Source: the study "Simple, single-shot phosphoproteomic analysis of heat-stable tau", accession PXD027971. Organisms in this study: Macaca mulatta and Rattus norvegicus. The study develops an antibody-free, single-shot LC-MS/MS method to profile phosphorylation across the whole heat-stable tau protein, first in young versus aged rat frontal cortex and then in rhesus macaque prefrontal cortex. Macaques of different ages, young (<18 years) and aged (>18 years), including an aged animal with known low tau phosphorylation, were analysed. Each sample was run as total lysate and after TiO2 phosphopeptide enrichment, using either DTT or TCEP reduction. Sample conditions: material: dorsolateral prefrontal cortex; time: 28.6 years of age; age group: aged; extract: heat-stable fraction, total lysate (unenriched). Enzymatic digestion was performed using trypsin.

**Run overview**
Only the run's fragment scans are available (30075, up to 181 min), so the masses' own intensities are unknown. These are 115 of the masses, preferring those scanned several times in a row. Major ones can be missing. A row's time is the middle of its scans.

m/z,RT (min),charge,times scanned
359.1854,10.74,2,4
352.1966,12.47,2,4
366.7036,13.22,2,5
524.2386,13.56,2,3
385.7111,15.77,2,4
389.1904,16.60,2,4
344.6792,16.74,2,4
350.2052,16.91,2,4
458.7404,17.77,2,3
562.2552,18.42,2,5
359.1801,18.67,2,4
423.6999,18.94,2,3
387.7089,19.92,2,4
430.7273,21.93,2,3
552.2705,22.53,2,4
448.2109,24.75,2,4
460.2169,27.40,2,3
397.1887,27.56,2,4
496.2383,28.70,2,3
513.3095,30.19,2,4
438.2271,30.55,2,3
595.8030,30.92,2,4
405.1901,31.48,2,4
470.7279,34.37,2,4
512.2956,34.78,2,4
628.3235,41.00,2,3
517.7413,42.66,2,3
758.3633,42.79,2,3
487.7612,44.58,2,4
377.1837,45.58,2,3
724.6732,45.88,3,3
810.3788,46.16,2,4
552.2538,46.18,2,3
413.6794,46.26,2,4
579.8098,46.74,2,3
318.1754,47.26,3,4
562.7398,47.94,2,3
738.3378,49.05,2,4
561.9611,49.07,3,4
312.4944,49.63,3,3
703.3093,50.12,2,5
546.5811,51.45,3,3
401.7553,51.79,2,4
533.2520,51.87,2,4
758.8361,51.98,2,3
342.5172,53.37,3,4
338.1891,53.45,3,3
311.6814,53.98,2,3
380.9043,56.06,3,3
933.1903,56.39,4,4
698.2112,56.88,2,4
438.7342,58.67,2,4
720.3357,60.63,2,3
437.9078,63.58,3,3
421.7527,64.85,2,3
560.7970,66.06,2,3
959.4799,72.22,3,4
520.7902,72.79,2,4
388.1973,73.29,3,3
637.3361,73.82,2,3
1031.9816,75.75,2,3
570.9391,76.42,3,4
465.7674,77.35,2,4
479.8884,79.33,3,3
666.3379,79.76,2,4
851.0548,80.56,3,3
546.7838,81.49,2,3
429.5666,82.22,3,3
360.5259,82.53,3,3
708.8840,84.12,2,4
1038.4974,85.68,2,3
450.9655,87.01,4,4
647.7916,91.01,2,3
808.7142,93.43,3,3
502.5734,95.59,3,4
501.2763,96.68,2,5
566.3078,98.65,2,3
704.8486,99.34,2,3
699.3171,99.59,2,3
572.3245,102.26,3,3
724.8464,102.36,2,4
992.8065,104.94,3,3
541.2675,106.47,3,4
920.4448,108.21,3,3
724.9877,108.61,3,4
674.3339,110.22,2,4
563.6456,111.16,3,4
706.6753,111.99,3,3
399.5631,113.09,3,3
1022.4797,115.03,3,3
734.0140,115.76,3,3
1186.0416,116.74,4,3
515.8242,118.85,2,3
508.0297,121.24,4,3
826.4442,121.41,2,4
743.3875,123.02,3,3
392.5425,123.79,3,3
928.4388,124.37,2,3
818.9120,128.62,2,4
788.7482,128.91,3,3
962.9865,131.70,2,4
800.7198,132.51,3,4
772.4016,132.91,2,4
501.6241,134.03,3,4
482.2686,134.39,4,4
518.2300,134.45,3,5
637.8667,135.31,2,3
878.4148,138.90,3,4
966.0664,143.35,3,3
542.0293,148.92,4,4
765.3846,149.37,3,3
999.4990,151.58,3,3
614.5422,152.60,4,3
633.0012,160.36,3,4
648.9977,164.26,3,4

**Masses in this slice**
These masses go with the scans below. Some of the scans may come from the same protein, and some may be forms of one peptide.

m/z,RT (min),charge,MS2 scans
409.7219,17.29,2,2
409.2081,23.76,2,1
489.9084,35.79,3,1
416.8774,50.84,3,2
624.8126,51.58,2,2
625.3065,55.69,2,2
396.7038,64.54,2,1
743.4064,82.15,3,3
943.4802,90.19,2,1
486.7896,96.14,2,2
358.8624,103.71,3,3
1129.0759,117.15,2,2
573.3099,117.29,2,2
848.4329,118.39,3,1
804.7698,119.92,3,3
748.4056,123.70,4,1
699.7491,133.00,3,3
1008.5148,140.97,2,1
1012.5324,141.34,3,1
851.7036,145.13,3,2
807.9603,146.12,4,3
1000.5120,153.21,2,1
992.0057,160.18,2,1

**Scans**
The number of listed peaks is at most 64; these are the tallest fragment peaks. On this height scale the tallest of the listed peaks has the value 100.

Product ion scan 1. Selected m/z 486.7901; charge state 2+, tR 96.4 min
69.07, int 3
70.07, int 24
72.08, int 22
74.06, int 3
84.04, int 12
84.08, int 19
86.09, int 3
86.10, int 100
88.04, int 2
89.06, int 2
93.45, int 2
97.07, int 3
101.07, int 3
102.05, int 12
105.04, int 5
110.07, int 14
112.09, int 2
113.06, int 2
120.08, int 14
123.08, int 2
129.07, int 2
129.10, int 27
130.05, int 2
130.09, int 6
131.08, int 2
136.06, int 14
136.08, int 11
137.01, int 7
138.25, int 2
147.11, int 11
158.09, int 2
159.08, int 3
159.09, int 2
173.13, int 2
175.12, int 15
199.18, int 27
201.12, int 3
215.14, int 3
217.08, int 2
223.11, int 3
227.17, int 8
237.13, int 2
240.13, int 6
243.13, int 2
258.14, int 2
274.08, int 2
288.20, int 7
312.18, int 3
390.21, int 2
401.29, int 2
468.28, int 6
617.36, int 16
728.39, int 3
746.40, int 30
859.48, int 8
Best match: ILESELLR
Match confidence: very strong, 99%
Also possible: -
Source protein: Pleckstrin and Sec7 domain containing 2 (PSD2, A0A5F7Z8H2)
Fragment ions: y(1) at 175.12, y(2) at 288.20, y(3) at 401.29, y(5) at 617.36, y(6) at 746.40, y(7) at 859.48, b(2) at 227.17, y(1)-NH3 at 158.09, y(6)-H2O at 728.39, a(2) at 199.18, int LE-CO at 215.14, int ES at 217.08, int LE at 243.13, imm. E-H2O at 84.04, imm. L/I at 86.10, imm. E at 102.05, imm. R-NH3 at 112.09

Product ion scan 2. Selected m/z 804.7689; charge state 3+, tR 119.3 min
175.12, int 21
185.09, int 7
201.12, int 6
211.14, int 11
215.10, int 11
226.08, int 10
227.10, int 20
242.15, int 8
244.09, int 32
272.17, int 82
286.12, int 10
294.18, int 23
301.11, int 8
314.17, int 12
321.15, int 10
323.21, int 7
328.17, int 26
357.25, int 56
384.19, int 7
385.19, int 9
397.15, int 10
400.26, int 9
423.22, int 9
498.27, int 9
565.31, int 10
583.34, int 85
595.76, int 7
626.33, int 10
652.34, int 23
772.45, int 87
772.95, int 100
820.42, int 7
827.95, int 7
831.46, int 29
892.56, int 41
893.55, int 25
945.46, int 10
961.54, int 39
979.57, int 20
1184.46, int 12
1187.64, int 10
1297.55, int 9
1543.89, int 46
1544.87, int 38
Best match: DQGPMVLQPPKNQSPIVPEPLK
Match confidence: strong, 90%
Also possible: -
Source protein: Microtubule associated protein 6 (MAP6, A0A5F8AFI8)
Fragment ions: y(3) at 357.25, y(5) at 583.34, y(8) at 892.56, y(9) at 979.57, y(14) at 1543.89, y(14)++ at 772.45, b(2) at 244.09, b(3) at 301.11, y(15)-NH3++ at 827.95, b(2)-H2O at 226.08, int GPM at 286.12, int PPK at 323.21, int PMV at 328.17, int GPMV at 385.19, int VPEP at 423.22, int PPKNQ at 565.31, int PPKNQS at 652.34, y(14)++ iso1 at 772.95

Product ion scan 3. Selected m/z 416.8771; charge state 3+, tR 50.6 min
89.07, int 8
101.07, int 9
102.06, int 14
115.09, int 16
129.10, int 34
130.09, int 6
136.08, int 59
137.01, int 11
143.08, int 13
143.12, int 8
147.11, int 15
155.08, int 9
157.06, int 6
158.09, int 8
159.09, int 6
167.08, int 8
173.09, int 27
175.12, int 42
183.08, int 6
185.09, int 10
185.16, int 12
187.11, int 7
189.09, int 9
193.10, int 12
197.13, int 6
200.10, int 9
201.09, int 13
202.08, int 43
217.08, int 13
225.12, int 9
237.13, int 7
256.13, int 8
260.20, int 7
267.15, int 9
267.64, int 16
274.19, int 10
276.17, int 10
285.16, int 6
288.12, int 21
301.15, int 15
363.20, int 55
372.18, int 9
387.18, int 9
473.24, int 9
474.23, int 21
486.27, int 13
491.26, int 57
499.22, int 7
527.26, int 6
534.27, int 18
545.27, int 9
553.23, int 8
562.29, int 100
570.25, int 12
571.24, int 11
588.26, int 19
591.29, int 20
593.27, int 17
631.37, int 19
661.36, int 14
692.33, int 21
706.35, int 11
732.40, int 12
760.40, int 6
Best match: SNVSEAVAQSTR
Match confidence: very strong, 99%
Also possible: -
Source protein: Triosephosphate isomerase (TPI1, P15426)
Fragment ions: y(1) at 175.12, y(2) at 276.17, y(3) at 363.20, y(4) at 491.26, y(5) at 562.29, y(6) at 661.36, y(7) at 732.40, b(2) at 202.08, b(3) at 301.15, b(6) at 588.26, y(1)-NH3 at 158.09, y(4)-H2O at 473.24, y(4)-NH3 at 474.23, y(4)-H2O++ at 237.13, y(5)-NH3 at 545.27, b(5)-H2O at 499.22, b(6)-H2O at 570.25, b(6)-NH3 at 571.24, int EA-CO at 173.09, int EA-H2O at 183.08, int VS at 187.11, int ST at 189.09, int AQ at 200.10, int EA at 201.09, int SE at 217.08, int SEA at 288.12, imm. Q at 101.07, imm. E at 102.06

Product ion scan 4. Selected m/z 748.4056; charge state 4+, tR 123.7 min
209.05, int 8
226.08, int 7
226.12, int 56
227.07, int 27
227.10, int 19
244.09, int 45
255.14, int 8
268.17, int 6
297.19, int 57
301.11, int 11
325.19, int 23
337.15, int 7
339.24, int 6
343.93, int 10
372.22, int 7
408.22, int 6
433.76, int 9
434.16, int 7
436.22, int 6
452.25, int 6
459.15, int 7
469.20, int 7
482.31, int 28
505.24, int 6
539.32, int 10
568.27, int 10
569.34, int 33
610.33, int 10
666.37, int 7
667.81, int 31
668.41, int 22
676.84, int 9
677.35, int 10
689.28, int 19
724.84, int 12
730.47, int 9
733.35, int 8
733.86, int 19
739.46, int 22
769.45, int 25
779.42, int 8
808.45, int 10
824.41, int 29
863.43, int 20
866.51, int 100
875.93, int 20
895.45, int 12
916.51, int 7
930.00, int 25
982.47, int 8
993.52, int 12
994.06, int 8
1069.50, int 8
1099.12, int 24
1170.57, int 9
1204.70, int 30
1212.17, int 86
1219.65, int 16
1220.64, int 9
Best match: DQGPAVPEPLKTQGPRDPQLPTVSPLPR
Match confidence: strong, 90%
Also possible: -
Source protein: Microtubule associated protein 6 (MAP6, A0A5F8AFI8)
Fragment ions: y(4) at 482.31, y(5) at 569.34, y(6) at 668.41, y(7) at 769.45, y(8) at 866.51, y(8)++ at 433.76, y(11) at 1204.70, y(17)++ at 930.00, y(18)++ at 994.06, y(20)++ at 1099.12, y(22)++ at 1212.17, y(22)+++ at 808.45, y(26)+++ at 916.51, b(2) at 244.09, b(3) at 301.11, b(5) at 469.20, b(6) at 568.27, y(2)-NH3 at 255.14, b(2)-H2O at 226.08, b(2)-NH3 at 227.07, int PQ at 226.12, int PE at 227.10, int PAV at 268.17, int GPAV at 325.19, int PLK at 339.24

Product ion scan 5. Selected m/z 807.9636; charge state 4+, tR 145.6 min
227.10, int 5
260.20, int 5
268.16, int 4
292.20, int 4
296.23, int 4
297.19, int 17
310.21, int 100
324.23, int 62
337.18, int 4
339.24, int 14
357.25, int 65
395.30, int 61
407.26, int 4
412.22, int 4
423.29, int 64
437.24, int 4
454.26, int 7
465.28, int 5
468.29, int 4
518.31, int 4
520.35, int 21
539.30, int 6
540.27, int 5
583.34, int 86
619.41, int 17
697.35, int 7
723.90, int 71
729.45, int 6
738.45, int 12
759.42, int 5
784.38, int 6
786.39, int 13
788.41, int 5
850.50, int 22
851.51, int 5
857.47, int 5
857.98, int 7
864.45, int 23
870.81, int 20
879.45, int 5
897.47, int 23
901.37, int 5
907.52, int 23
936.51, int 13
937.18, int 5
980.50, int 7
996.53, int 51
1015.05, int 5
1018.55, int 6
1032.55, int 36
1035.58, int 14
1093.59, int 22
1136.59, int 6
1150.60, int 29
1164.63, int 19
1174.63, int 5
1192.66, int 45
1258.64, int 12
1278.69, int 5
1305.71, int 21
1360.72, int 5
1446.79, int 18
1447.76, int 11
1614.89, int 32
Best match: VPIIPVPLKDQDSLVPAPAKDQGPAVPEPLK
Match confidence: very strong, 99%
Also possible: -
Source protein: Microtubule associated protein 6 (MAP6, A0A5F8AFI8)
Fragment ions: y(2) at 260.20, y(3) at 357.25, y(5) at 583.34, y(8) at 850.50, y(9) at 907.52, y(9)++ at 454.26, y(10) at 1035.58, y(11) at 1150.60, y(14) at 1446.79, y(14)++ at 723.90, y(15)++ at 759.42, y(16) at 1614.89, y(17)++ at 857.47, y(20)++ at 1015.05, y(22)++ at 1136.59, y(25)++ at 1305.71, y(25)+++ at 870.81, b(3) at 310.21, b(4) at 423.29, b(5) at 520.35, b(6) at 619.41, y(3)-H2O at 339.24, y(10)-NH3 at 1018.55, b(3)-H2O at 292.20, a(4) at 395.30, int PE at 227.10, int VPA at 268.16, int PAK at 297.19, int PII at 324.23, int PAPA at 337.18, int IPVP at 407.26, int PEPL at 437.24, int PAPAK at 465.28, int PAKDQ at 540.27, int PLKDQD at 697.35, y(17)++ iso1 at 857.98

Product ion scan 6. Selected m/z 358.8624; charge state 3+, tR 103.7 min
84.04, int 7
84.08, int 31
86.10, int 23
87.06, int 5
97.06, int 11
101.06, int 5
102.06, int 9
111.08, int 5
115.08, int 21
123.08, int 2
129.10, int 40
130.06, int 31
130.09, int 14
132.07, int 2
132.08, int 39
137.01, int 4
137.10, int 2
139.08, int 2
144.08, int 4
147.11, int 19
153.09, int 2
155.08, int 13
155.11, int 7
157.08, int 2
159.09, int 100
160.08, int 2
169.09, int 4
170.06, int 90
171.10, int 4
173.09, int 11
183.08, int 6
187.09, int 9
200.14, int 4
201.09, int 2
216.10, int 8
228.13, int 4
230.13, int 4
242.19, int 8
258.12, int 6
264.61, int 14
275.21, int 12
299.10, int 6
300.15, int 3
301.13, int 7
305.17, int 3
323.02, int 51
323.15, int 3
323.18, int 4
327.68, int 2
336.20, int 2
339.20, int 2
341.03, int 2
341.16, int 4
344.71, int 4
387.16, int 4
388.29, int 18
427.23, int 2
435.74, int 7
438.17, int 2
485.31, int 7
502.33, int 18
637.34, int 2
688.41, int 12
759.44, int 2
Best match: WEAWNLKK
Match confidence: very strong, 99%
Also possible: -
Source protein: Acyl-CoA-binding domain-containing protein 7 (ACBD7, A0A1D5QHH2)
Fragment ions: y(1) at 147.11, y(2) at 275.21, y(3) at 388.29, y(4) at 502.33, y(5) at 688.41, y(5)++ at 344.71, y(6) at 759.44, b(3) at 387.16, y(1)-H2O at 129.10, y(1)-NH3 at 130.09, y(4)-NH3 at 485.31, y(5)-NH3++ at 336.20, y(7)-H2O++ at 435.74, imm. E-H2O at 84.04, imm. K-NH3 at 84.08, imm. L/I at 86.10, imm. N at 87.06, imm. E at 102.06, imm. W at 159.09

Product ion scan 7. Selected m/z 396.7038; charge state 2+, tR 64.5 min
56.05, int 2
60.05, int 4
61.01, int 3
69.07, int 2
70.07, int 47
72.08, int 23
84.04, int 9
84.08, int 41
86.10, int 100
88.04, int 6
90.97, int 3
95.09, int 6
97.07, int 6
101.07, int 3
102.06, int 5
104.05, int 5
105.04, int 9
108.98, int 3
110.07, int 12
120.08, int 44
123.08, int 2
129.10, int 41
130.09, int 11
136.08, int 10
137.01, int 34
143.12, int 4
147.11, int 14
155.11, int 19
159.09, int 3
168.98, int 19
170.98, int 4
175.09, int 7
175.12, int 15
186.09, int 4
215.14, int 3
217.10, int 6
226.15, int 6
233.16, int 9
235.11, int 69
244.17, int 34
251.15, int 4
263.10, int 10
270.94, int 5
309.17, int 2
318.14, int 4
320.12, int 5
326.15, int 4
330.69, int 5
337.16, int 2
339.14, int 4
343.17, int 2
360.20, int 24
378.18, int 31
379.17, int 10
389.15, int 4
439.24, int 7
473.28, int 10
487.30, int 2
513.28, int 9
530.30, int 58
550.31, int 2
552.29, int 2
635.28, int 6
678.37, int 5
Best match: DFGLGQR
Match confidence: strong, 95%
Also possible: -
Source protein: SH3-containing GRB2-like protein 3-interacting protein 1 (SGIP1, F7HM60)
Fragment ions: y(1) at 175.12, y(3) at 360.20, y(4) at 473.28, y(5) at 530.30, b(2) at 263.10, b(3) at 320.12, y(3)-NH3 at 343.17, y(5)-NH3 at 513.28, a(1) at 88.04, a(2) at 235.11, int GQ at 186.09, imm. Q-NH3 at 84.04, imm. L/I at 86.10, imm. Q at 101.07, imm. F at 120.08

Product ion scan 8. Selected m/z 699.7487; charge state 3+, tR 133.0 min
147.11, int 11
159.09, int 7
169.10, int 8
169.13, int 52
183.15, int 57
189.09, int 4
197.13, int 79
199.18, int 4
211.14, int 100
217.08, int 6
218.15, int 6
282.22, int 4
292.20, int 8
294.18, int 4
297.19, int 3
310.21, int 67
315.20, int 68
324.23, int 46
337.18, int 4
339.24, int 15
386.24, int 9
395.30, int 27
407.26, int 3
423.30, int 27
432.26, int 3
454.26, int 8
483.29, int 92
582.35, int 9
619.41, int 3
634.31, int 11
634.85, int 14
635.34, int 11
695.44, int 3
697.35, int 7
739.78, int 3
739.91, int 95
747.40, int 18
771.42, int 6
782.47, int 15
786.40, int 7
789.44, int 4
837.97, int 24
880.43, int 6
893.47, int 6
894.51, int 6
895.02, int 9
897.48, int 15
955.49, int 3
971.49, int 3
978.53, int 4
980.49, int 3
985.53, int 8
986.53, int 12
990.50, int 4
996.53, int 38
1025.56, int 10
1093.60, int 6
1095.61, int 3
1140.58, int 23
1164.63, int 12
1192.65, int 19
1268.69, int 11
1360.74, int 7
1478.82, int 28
Against scan 5, this peptide measures about 1131.60 Da lighter. The peaks in common include scan 5's b(3), b(4) and b(6). Moved by the same mass, divided by the ion's charge: scan 5's y(16) to 483.29 (y(5) here), y(25)++ to 739.91 (y(14)++ here).
Best match: VPIIPVPLKDQDSLVPAPAK
Match confidence: very strong, 99%
Also possible: -
Source protein: Microtubule associated protein 6 (MAP6, A0A5F8AFI8)
Fragment ions: y(1) at 147.11, y(2) at 218.15, y(3) at 315.20, y(4) at 386.24, y(5) at 483.29, y(6) at 582.35, y(7) at 695.44, y(8) at 782.47, y(10) at 1025.56, y(11) at 1140.58, y(12) at 1268.69, y(12)++ at 634.85, y(14) at 1478.82, y(14)++ at 739.91, y(15)++ at 789.44, y(16)++ at 837.97, y(17)++ at 894.51, b(2) at 197.13, b(3) at 310.21, b(4) at 423.30, b(6) at 619.41, y(3)-H2O at 297.19, b(3)-H2O at 292.20, a(2) at 169.13, a(3) at 282.22, a(4) at 395.30, int PA at 169.10, int PI-CO at 183.15, int PI at 211.14, int PVP at 294.18, int PII at 324.23, int PAPA at 337.18, int PLK at 339.24, int IPVP at 407.26, int PLKD at 454.26, int PLKDQD at 697.35, y(17)++ iso1 at 895.02

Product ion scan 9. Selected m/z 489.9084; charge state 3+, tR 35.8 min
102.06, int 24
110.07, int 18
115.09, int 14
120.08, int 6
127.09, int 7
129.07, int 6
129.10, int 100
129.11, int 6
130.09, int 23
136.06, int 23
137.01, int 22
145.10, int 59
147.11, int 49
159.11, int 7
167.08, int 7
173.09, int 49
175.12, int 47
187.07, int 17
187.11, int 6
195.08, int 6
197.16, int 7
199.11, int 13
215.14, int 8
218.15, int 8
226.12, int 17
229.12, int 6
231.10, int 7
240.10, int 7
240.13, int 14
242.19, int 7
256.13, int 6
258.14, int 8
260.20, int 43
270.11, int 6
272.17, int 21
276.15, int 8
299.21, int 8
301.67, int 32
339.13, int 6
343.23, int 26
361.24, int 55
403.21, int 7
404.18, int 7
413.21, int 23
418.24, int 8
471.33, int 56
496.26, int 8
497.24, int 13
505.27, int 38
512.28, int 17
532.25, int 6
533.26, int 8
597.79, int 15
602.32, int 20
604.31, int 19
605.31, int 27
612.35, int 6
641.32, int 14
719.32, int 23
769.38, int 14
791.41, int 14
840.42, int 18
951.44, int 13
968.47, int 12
Best match: TATPQEAQEVHEK
Match confidence: very strong, 99%
Also possible: -
Source protein: Triosephosphate isomerase (TPI1, P15426) (or a close relative)
Fragment ions: y(1) at 147.11, y(2) at 276.15, y(3) at 413.21, y(4) at 512.28, y(5) at 641.32, y(6) at 769.38, y(7) at 840.42, y(10)++ at 597.79, b(2) at 173.09, y(1)-H2O at 129.10, y(1)-NH3 at 130.09, y(2)-H2O at 258.14, y(8)-H2O at 951.44, b(3)-H2O at 256.13, a(2) at 145.10, imm. E at 102.06, imm. H at 110.07

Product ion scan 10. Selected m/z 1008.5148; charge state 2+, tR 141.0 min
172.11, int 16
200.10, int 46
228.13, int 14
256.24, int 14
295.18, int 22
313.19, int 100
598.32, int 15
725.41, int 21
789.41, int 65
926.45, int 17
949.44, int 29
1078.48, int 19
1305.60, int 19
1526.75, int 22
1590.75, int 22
Best match: QAIIGDINIEC[Carbamidomethyl]PGM[Oxidation]LDLK
Match confidence: strong, 90%
Also possible: -
Source protein: Acyl-CoA-binding domain-containing protein 7 (ACBD7, A0A1D5QHH2)
Fragment ions: y(7) at 789.41, y(8) at 949.44, y(9) at 1078.48, y(11) at 1305.60, y(14) at 1590.75, b(2) at 200.10, b(3) at 313.19, b(6) at 598.32, y(7)-CH4SO at 725.41, y(14)-CH4SO at 1526.75, b(3)-H2O at 295.18, a(2) at 172.11, int IN at 228.13

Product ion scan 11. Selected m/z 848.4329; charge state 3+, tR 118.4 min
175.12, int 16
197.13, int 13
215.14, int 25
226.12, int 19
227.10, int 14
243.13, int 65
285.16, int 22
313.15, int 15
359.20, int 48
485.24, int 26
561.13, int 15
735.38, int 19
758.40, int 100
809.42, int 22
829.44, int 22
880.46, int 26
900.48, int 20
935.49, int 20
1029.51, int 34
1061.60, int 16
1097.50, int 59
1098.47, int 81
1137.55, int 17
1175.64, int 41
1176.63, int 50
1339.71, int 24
Best match: ERAQPVQAFGSTLQEAAPSQLEGK via the M+1 peak
Match confidence: strong, 85%
Also possible: -
Source protein: Chromosome 1 C1orf198 homolog (C1H1orf198, F6TLD1)
Fragment ions: y(7) at 758.40, y(8) at 829.44, y(9) at 900.48, y(10) at 1029.51, b(4) at 485.24, b(7) at 809.42, b(8) at 880.46, int PSQ at 313.15

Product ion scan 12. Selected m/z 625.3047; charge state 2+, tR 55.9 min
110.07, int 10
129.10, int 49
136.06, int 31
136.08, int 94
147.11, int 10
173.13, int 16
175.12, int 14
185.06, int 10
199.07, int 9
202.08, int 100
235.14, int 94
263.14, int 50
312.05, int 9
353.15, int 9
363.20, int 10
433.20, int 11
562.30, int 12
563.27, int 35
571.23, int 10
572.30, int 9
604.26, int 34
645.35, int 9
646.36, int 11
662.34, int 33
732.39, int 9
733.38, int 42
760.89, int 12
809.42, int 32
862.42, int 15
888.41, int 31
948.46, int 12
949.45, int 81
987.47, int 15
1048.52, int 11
Relative to scan 3, the neutral mass is about 0.99 Da heavier. The peaks in common include that scan's b(2), y(1) and y(3). Shifted by that mass: scan 3's y(5) to 563.27, y(6) to 662.34, y(7) to 733.38.
Best match: SNVSEAVAQ[Deamidated]STR
Match confidence: strong, 95%
Also possible: -
Source protein: Triosephosphate isomerase (TPI1, P15426)
Fragment ions: y(1) at 175.12, y(3) at 363.20, y(5) at 563.27, y(6) at 662.34, y(7) at 733.38, y(8) at 862.42, y(9) at 949.45, y(10) at 1048.52, b(2) at 202.08, b(2)-NH3 at 185.06, b(6)-NH3 at 571.23

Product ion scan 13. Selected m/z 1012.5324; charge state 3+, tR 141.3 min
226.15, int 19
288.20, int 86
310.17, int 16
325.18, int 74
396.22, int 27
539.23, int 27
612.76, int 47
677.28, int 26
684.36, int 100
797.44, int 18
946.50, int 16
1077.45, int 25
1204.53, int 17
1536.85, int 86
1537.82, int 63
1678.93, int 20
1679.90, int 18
Best match: AQPVQAFGSTLQEAAPSQLEGKLPSPDIR
Match confidence: weak, 60%
Also possible: -
Source protein: Chromosome 1 C1orf198 homolog (C1H1orf198, F6TLD1), if the peptide is right
Fragment ions: y(2) at 288.20, y(6) at 684.36, y(7) at 797.44, y(14) at 1536.85, y(16) at 1678.93, b(4) at 396.22, int QPV at 325.18

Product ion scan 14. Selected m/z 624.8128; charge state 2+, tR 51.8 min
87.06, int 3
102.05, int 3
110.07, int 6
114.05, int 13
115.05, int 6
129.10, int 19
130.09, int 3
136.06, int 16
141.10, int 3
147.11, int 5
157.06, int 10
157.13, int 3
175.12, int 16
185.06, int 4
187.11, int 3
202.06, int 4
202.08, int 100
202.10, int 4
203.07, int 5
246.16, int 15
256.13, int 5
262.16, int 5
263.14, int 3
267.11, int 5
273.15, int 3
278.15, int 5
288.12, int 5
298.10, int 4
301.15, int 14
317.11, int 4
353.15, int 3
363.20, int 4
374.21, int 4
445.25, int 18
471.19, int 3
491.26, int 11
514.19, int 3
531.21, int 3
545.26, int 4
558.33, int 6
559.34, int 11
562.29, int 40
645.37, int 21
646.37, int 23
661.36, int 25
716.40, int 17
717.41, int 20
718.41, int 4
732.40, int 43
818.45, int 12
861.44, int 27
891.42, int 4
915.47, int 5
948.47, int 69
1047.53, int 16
Same neutral mass as scan 3, in a different charge state. Shared peaks include that scan's b(2), b(3), y(1), y(3), y(4), y(5), y(6) and y(7).
Best match: SNVSEAVAQSTR
Match confidence: very strong, 99%
Also possible: -
Source protein: Triosephosphate isomerase (TPI1, P15426)
Fragment ions: y(1) at 175.12, y(3) at 363.20, y(4) at 491.26, y(5) at 562.29, y(6) at 661.36, y(7) at 732.40, y(8) at 861.44, y(9) at 948.47, y(10) at 1047.53, b(2) at 202.08, b(3) at 301.15, y(5)-NH3 at 545.26, b(2)-NH3 at 185.06, a(3) at 273.15, int VS at 187.11, int SEA at 288.12, imm. N at 87.06, imm. E at 102.05

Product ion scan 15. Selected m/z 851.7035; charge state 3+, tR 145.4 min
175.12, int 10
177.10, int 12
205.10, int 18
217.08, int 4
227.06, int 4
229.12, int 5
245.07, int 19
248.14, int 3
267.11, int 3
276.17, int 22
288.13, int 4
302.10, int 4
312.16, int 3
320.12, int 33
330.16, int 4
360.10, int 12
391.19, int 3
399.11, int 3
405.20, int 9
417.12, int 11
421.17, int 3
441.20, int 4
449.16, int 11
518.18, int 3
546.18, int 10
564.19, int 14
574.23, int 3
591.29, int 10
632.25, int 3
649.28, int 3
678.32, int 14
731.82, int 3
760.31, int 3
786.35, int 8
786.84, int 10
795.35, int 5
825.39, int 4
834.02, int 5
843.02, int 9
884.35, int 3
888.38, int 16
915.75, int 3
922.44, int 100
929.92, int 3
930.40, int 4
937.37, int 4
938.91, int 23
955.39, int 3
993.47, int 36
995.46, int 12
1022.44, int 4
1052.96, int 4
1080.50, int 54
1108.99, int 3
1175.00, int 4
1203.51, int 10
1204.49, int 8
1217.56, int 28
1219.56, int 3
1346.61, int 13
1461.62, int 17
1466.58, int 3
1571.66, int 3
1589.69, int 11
Best match: FGDEDLTWQDEHSAPFSWETR
Match confidence: moderate, 75%
Also possible: FGDEDITWQDEHSAPFSWETR [very weak, 25%]
Source protein: Chromosome 1 C1orf198 homolog (C1H1orf198, F6TLD1)
Fragment ions under the best match: y(1) at 175.12, y(2) at 276.17, y(3) at 405.20, y(4) at 591.29, y(5) at 678.32, y(6) at 825.39, y(7) at 922.44, y(8) at 993.47, y(9) at 1080.50, y(10) at 1217.56, y(11) at 1346.61, y(12) at 1461.62, y(13) at 1589.69, y(13)++ at 795.35, y(14)++ at 888.38, y(15)++ at 938.91, y(16)++ at 995.46, y(17)++ at 1052.96, y(19)++ at 1175.00, y(20)++ at 1203.51, b(2) at 205.10, b(3) at 320.12, b(4) at 449.16, b(5) at 564.19, y(13)-NH3++ at 786.84, y(15)-NH3++ at 930.40, b(5)-H2O at 546.18, b(7)-H2O at 760.31, a(2) at 177.10, a(4) at 421.17, int DE-CO at 217.08, int DE-H2O at 227.06, int DL at 229.12, int DE at 245.07, int EH at 267.11, int TW at 288.13, int GDE at 302.10, int DLT-H2O at 312.16, int DLT at 330.16, int DED at 360.10, int GDED at 417.12

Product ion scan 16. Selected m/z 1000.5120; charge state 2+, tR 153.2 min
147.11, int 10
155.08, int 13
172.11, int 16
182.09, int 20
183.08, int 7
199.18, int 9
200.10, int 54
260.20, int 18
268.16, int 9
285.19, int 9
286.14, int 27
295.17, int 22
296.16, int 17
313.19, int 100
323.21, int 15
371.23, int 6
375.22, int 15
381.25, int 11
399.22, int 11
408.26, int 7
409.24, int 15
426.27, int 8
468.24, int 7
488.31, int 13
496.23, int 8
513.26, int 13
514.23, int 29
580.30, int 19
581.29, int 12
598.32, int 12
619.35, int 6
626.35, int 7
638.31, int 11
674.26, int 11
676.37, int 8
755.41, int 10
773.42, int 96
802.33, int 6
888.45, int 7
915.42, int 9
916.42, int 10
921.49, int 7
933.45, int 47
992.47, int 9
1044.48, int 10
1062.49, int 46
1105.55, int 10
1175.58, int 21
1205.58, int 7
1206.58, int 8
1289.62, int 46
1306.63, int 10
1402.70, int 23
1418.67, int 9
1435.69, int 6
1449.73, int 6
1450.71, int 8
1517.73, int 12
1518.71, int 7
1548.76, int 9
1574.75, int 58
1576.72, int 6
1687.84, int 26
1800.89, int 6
Relative to scan 10, this peptide measures about 16.01 Da lighter. The peaks in common include that scan's b(2), b(3) and b(6). Moved by the same mass: scan 10's y(7) to 773.42, y(8) to 933.45, y(9) to 1062.49, y(11) to 1289.62, y(14) to 1574.75.
Best match: QAIIGDINIEC[Carbamidomethyl]PGMLDLK
Match confidence: very strong, 99%
Also possible: -
Source protein: Acyl-CoA-binding domain-containing protein 7 (ACBD7, A0A1D5QHH2)
Fragment ions: y(1) at 147.11, y(2) at 260.20, y(3) at 375.22, y(4) at 488.31, y(5) at 619.35, y(6) at 676.37, y(7) at 773.42, y(8) at 933.45, y(9) at 1062.49, y(10) at 1175.58, y(11) at 1289.62, y(12) at 1402.70, y(13) at 1517.73, y(14) at 1574.75, y(15) at 1687.84, b(2) at 200.10, b(3) at 313.19, b(4) at 426.27, b(6) at 598.32, y(7)-H2O at 755.41, y(8)-NH3 at 916.42, y(9)-H2O at 1044.48, b(2)-H2O at 182.09, b(2)-NH3 at 183.08, b(3)-H2O at 295.17, b(3)-NH3 at 296.16, b(4)-H2O at 408.26, b(4)-NH3 at 409.24, b(6)-H2O at 580.30, b(6)-NH3 at 581.29, b(9)-NH3 at 921.49, a(2) at 172.11, a(3) at 285.19, int PG at 155.08, int IGD at 286.14, int IIGD at 399.22, int PGMLD at 514.23

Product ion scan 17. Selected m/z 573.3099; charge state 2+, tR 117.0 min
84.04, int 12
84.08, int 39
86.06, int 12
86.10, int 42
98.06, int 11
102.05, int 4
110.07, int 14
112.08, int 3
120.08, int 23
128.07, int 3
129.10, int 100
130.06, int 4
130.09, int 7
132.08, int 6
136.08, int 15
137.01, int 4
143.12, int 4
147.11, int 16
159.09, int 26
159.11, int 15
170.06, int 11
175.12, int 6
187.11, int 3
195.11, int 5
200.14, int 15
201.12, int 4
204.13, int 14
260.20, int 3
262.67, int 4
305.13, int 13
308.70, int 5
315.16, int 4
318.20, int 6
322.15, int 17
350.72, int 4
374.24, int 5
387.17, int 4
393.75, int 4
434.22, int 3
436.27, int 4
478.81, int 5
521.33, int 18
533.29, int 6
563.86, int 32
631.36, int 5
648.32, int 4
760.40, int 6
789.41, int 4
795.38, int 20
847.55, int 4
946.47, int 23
Best match: AKWEAWNLK
Match confidence: very strong, 99%
Also possible: -
Source protein: Acyl-CoA-binding domain-containing protein 7 (ACBD7, A0A1D5QHH2)
Fragment ions: y(1) at 147.11, y(2) at 260.20, y(3) at 374.24, y(5) at 631.36, y(6) at 760.40, y(7) at 946.47, b(2) at 200.14, y(1)-H2O at 129.10, y(1)-NH3 at 130.09, int WEA at 387.17, imm. E-H2O at 84.04, imm. K-NH3 at 84.08, imm. L/I at 86.10, imm. E at 102.05, imm. W at 159.09
Further peaks fit a co-eluting peptide: WYFDVTEGK (2+, m/z 572.77): y(2) at 204.13, y(4) at 434.22, y(5) at 533.29, y(6) at 648.32, y(7) at 795.38

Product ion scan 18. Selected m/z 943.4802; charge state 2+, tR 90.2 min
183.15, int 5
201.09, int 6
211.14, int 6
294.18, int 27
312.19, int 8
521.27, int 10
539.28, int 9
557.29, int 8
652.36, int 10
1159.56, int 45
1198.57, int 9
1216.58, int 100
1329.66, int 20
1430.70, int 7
Best match: TGSPLTIGPGNDQSATEIK
Match confidence: weak, 60%
Also possible: -
Source protein: SH3-containing GRB2-like protein 3-interacting protein 1 (SGIP1, F7HM60), if the peptide is right
Fragment ions: y(11) at 1159.56, y(12) at 1216.58, y(13) at 1329.66, y(14) at 1430.70, b(6) at 557.29, y(12)-H2O at 1198.57, b(6)-H2O at 539.28, b(7)-H2O at 652.36, int PL-CO at 183.15, int PL at 211.14, int PLT-H2O at 294.18, int PLT at 312.19

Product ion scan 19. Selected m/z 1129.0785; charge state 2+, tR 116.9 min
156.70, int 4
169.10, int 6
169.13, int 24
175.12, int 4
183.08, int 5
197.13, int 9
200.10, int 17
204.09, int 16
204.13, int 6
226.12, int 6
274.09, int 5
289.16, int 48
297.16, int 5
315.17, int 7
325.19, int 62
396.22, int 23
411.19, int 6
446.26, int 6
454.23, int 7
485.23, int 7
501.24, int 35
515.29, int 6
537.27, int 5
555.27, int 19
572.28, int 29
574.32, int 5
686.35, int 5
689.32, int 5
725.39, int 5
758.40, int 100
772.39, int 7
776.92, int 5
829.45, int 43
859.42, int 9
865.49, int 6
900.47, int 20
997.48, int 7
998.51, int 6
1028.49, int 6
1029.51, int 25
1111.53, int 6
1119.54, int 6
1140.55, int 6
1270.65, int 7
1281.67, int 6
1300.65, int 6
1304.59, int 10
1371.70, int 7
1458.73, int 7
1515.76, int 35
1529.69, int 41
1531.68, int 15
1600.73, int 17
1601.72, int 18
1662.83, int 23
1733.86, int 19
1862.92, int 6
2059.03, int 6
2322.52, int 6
Best match: AQPVQAFGSTLQEAAPSQLEGK
Match confidence: very strong, 99%
Also possible: -
Source protein: Chromosome 1 C1orf198 homolog (C1H1orf198, F6TLD1)
Fragment ions: y(2) at 204.13, y(4) at 446.26, y(5) at 574.32, y(7) at 758.40, y(8) at 829.45, y(9) at 900.47, y(10) at 1029.51, y(12) at 1270.65, y(13) at 1371.70, y(13)++ at 686.35, y(14) at 1458.73, y(15) at 1515.76, y(16) at 1662.83, y(17) at 1733.86, b(2) at 200.10, b(3) at 297.16, b(4) at 396.22, y(3)-H2O at 315.17, y(11)-NH3 at 1140.55, b(2)-NH3 at 183.08, int AP at 169.10, int PV-CO at 169.13, int PV at 197.13, int QP at 226.12, int QPV at 325.19, int PSQLE at 555.27
Further peaks fit a co-eluting peptide: VEQQLSDLDTPVQETVAPQGQDMTSIAPDNR (3+, m/z 1128.21): y(1) at 175.12, y(2) at 289.16, b(4) at 485.23, y(4) at 501.24, y(5) at 572.28, y(7) at 772.39, b(9) at 1028.49, y(12) at 1304.59, y(14) at 1529.69, y(15) at 1600.73

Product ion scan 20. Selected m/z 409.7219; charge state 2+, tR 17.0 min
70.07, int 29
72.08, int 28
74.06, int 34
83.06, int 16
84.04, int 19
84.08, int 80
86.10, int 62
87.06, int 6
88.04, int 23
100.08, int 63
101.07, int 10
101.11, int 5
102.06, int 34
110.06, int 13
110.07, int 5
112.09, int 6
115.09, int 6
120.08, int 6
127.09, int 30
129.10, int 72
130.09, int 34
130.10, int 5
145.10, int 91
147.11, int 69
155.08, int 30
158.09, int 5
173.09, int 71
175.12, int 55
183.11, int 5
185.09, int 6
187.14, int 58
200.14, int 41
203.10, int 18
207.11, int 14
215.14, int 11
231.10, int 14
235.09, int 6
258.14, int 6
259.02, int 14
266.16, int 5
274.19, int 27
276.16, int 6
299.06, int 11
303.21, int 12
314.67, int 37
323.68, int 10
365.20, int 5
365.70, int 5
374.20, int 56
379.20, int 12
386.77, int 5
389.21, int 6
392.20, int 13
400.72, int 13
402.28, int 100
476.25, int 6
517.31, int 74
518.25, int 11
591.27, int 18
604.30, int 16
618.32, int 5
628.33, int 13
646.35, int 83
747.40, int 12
Best match: ATEDVRK
Match confidence: very strong, 99%
Also possible: -
Source protein: a variant or close relative of Acyl-CoA-binding domain-containing protein 7 (ACBD7, A0A1D5QHH2)
Fragment ions: y(1) at 147.11, y(2) at 303.21, y(3) at 402.28, y(4) at 517.31, y(5) at 646.35, y(5)++ at 323.68, y(6) at 747.40, y(6)++ at 374.20, b(2) at 173.09, y(1)-H2O at 129.10, y(1)-NH3 at 130.09, y(5)-H2O at 628.33, y(5)-H2O++ at 314.67, y(6)-H2O++ at 365.20, b(2)-H2O at 155.08, a(2) at 145.10, precursor-H2O++ at 400.72, int TE-CO at 203.10, int TE at 231.10, imm. V at 72.08, imm. T at 74.06, imm. E-H2O at 84.04, imm. K-NH3 at 84.08, imm. D at 88.04, imm. K at 101.11, imm. E at 102.06, imm. R-NH3 at 112.09

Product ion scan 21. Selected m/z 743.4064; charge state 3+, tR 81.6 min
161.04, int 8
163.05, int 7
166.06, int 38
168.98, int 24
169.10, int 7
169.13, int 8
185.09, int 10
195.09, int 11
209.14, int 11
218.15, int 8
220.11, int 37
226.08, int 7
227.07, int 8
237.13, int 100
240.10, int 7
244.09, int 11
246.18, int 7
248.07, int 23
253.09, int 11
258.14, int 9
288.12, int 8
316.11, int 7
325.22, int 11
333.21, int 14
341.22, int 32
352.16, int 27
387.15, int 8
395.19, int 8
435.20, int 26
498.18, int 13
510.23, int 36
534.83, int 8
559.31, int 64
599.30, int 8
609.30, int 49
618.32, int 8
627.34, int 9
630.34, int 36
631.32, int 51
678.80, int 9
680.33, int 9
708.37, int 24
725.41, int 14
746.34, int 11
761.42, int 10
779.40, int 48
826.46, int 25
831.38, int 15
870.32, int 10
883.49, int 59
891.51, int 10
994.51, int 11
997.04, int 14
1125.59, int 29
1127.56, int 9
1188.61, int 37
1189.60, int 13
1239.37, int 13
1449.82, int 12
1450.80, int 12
Best match: VHDSAVVAPVKNQGPVAPESVK
Match confidence: very strong, 99%
Also possible: -
Source protein: Microtubule associated protein 6 (MAP6, A0A5F8AFI8)
Fragment ions: y(2) at 246.18, y(3) at 333.21, y(5) at 559.31, y(6) at 630.34, y(8) at 826.46, y(9) at 883.49, y(11) at 1125.59, y(12)++ at 627.34, y(14)++ at 725.41, b(2) at 237.13, b(3) at 352.16, b(5) at 510.23, b(6) at 609.30, b(7) at 708.37, b(8) at 779.40, y(10)-NH3 at 994.51, a(2) at 209.14, int AP at 169.10, int HD at 253.09, int SAV at 258.14, int PVK at 325.22, int AVVA at 341.22

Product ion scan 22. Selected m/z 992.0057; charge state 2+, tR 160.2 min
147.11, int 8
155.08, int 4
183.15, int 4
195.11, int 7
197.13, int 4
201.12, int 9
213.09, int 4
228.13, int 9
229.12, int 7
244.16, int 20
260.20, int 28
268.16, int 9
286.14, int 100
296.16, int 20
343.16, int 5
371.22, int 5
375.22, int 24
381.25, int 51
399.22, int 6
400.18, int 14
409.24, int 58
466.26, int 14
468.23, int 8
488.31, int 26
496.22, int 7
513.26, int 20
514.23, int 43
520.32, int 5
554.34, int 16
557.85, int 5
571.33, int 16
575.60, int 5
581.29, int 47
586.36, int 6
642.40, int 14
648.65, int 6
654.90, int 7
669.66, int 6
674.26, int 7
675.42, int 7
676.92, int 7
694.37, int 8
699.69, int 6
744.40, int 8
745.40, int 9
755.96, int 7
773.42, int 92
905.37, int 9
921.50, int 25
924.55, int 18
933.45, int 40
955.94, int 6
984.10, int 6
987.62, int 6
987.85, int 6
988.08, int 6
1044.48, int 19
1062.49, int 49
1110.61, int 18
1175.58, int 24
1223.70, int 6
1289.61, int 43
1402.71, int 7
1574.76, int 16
Against scan 16, this peptide measures about 17.01 Da lighter. Recurring here: that scan's y(4), y(7), y(8), y(9), y(10), y(11), y(12) and y(14).
Best match: [Gln->pyro-Glu]-QAIIGDINIEC[Carbamidomethyl]PGMLDLK
Match confidence: strong, 90%
Also possible: -
Source protein: Acyl-CoA-binding domain-containing protein 7 (ACBD7, A0A1D5QHH2)
Fragment ions: y(1) at 147.11, y(2) at 260.20, y(3) at 375.22, y(4) at 488.31, y(7) at 773.42, y(8) at 933.45, y(9) at 1062.49, y(10) at 1175.58, y(11) at 1289.61, y(12) at 1402.71, y(14) at 1574.76, b(3) at 296.16, b(4) at 409.24, b(5) at 466.26, b(6) at 581.29, b(7) at 694.37, b(9) at 921.50, y(9)-H2O at 1044.48, a(2) at 155.08, a(3) at 268.16, a(4) at 381.25, int DI-CO at 201.12, int IN at 228.13, int DI at 229.12, int IGD at 286.14, int DIN at 343.16, int GDIN at 400.18, int PGMLD at 514.23

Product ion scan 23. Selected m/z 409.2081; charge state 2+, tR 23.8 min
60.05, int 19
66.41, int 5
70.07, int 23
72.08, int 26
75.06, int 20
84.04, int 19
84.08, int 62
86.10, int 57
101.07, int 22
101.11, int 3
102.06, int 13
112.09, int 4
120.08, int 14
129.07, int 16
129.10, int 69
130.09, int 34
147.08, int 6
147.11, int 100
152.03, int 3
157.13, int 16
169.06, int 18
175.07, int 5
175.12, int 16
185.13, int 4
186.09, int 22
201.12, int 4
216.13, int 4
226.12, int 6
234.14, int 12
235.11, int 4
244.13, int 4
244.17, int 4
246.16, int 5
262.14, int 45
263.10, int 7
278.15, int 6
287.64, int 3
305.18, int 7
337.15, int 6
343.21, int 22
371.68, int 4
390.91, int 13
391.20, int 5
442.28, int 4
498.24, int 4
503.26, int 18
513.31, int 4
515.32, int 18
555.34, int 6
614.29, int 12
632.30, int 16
Best match: unassigned

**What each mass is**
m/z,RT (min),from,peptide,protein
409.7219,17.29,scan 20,ATEDVRK,a variant or close relative of ACBD7
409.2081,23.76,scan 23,unknown,-
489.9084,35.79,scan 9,TATPQEAQEVHEK,TPI1 (or a close relative)
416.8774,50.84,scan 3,SNVSEAVAQSTR,TPI1
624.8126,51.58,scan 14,SNVSEAVAQSTR,TPI1
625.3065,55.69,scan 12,SNVSEAVAQ[Deamidated]STR,TPI1
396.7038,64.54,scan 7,DFGLGQR,SGIP1
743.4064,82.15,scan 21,VHDSAVVAPVKNQGPVAPESVK,MAP6
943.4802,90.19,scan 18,TGSPLTIGPGNDQSATEIK (uncertain),"SGIP1, if the peptide is right"
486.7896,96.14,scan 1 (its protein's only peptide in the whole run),ILESELLR,PSD2 (rests on one peptide)
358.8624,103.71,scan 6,WEAWNLKK,ACBD7
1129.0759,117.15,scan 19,AQPVQAFGSTLQEAAPSQLEGK,C1H1orf198
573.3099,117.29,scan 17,AKWEAWNLK,ACBD7
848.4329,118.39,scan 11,ERAQPVQAFGSTLQEAAPSQLEGK via the M+1 peak,C1H1orf198
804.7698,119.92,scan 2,DQGPMVLQPPKNQSPIVPEPLK,MAP6
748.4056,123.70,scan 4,DQGPAVPEPLKTQGPRDPQLPTVSPLPR,MAP6
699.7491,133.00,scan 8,VPIIPVPLKDQDSLVPAPAK,MAP6
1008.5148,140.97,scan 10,QAIIGDINIEC[Carbamidomethyl]PGM[Oxidation]LDLK,ACBD7
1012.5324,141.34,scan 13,AQPVQAFGSTLQEAAPSQLEGKLPSPDIR (uncertain),"C1H1orf198, if the peptide is right"
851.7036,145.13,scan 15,FGDEDLTWQDEHSAPFSWETR (I or L uncertain),C1H1orf198
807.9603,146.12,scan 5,VPIIPVPLKDQDSLVPAPAKDQGPAVPEPLK,MAP6
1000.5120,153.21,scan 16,QAIIGDINIEC[Carbamidomethyl]PGMLDLK,ACBD7
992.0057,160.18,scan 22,[Gln->pyro-Glu]-QAIIGDINIEC[Carbamidomethyl]PGMLDLK,ACBD7

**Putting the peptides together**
- Scans 2, 4, 5, 8 and 21: 5 peptides of Microtubule associated protein 6 (MAP6, A0A5F8AFI8). These scans cover residues 672-693, 705-726 and 729-776 of its 792 residues.
- Scans 3, 9, 12 and 14: 2 peptides of Triosephosphate isomerase (TPI1, P15426). These scans cover residues 176-188 and 195-206 of its 249 residues. 1 of the peptides could also come from a close relative.
- Scans 6, 10, 16, 17, 20 and 22: 4 peptides of Acyl-CoA-binding domain-containing protein 7 (ACBD7, A0A1D5QHH2) or of its close relatives.
- Scans 11, 15 and 19: 3 peptides of Chromosome 1 C1orf198 homolog (C1H1orf198, F6TLD1). These scans cover residues 108-128 and 263-286 of its 369 residues. Scan 13 may belong here too.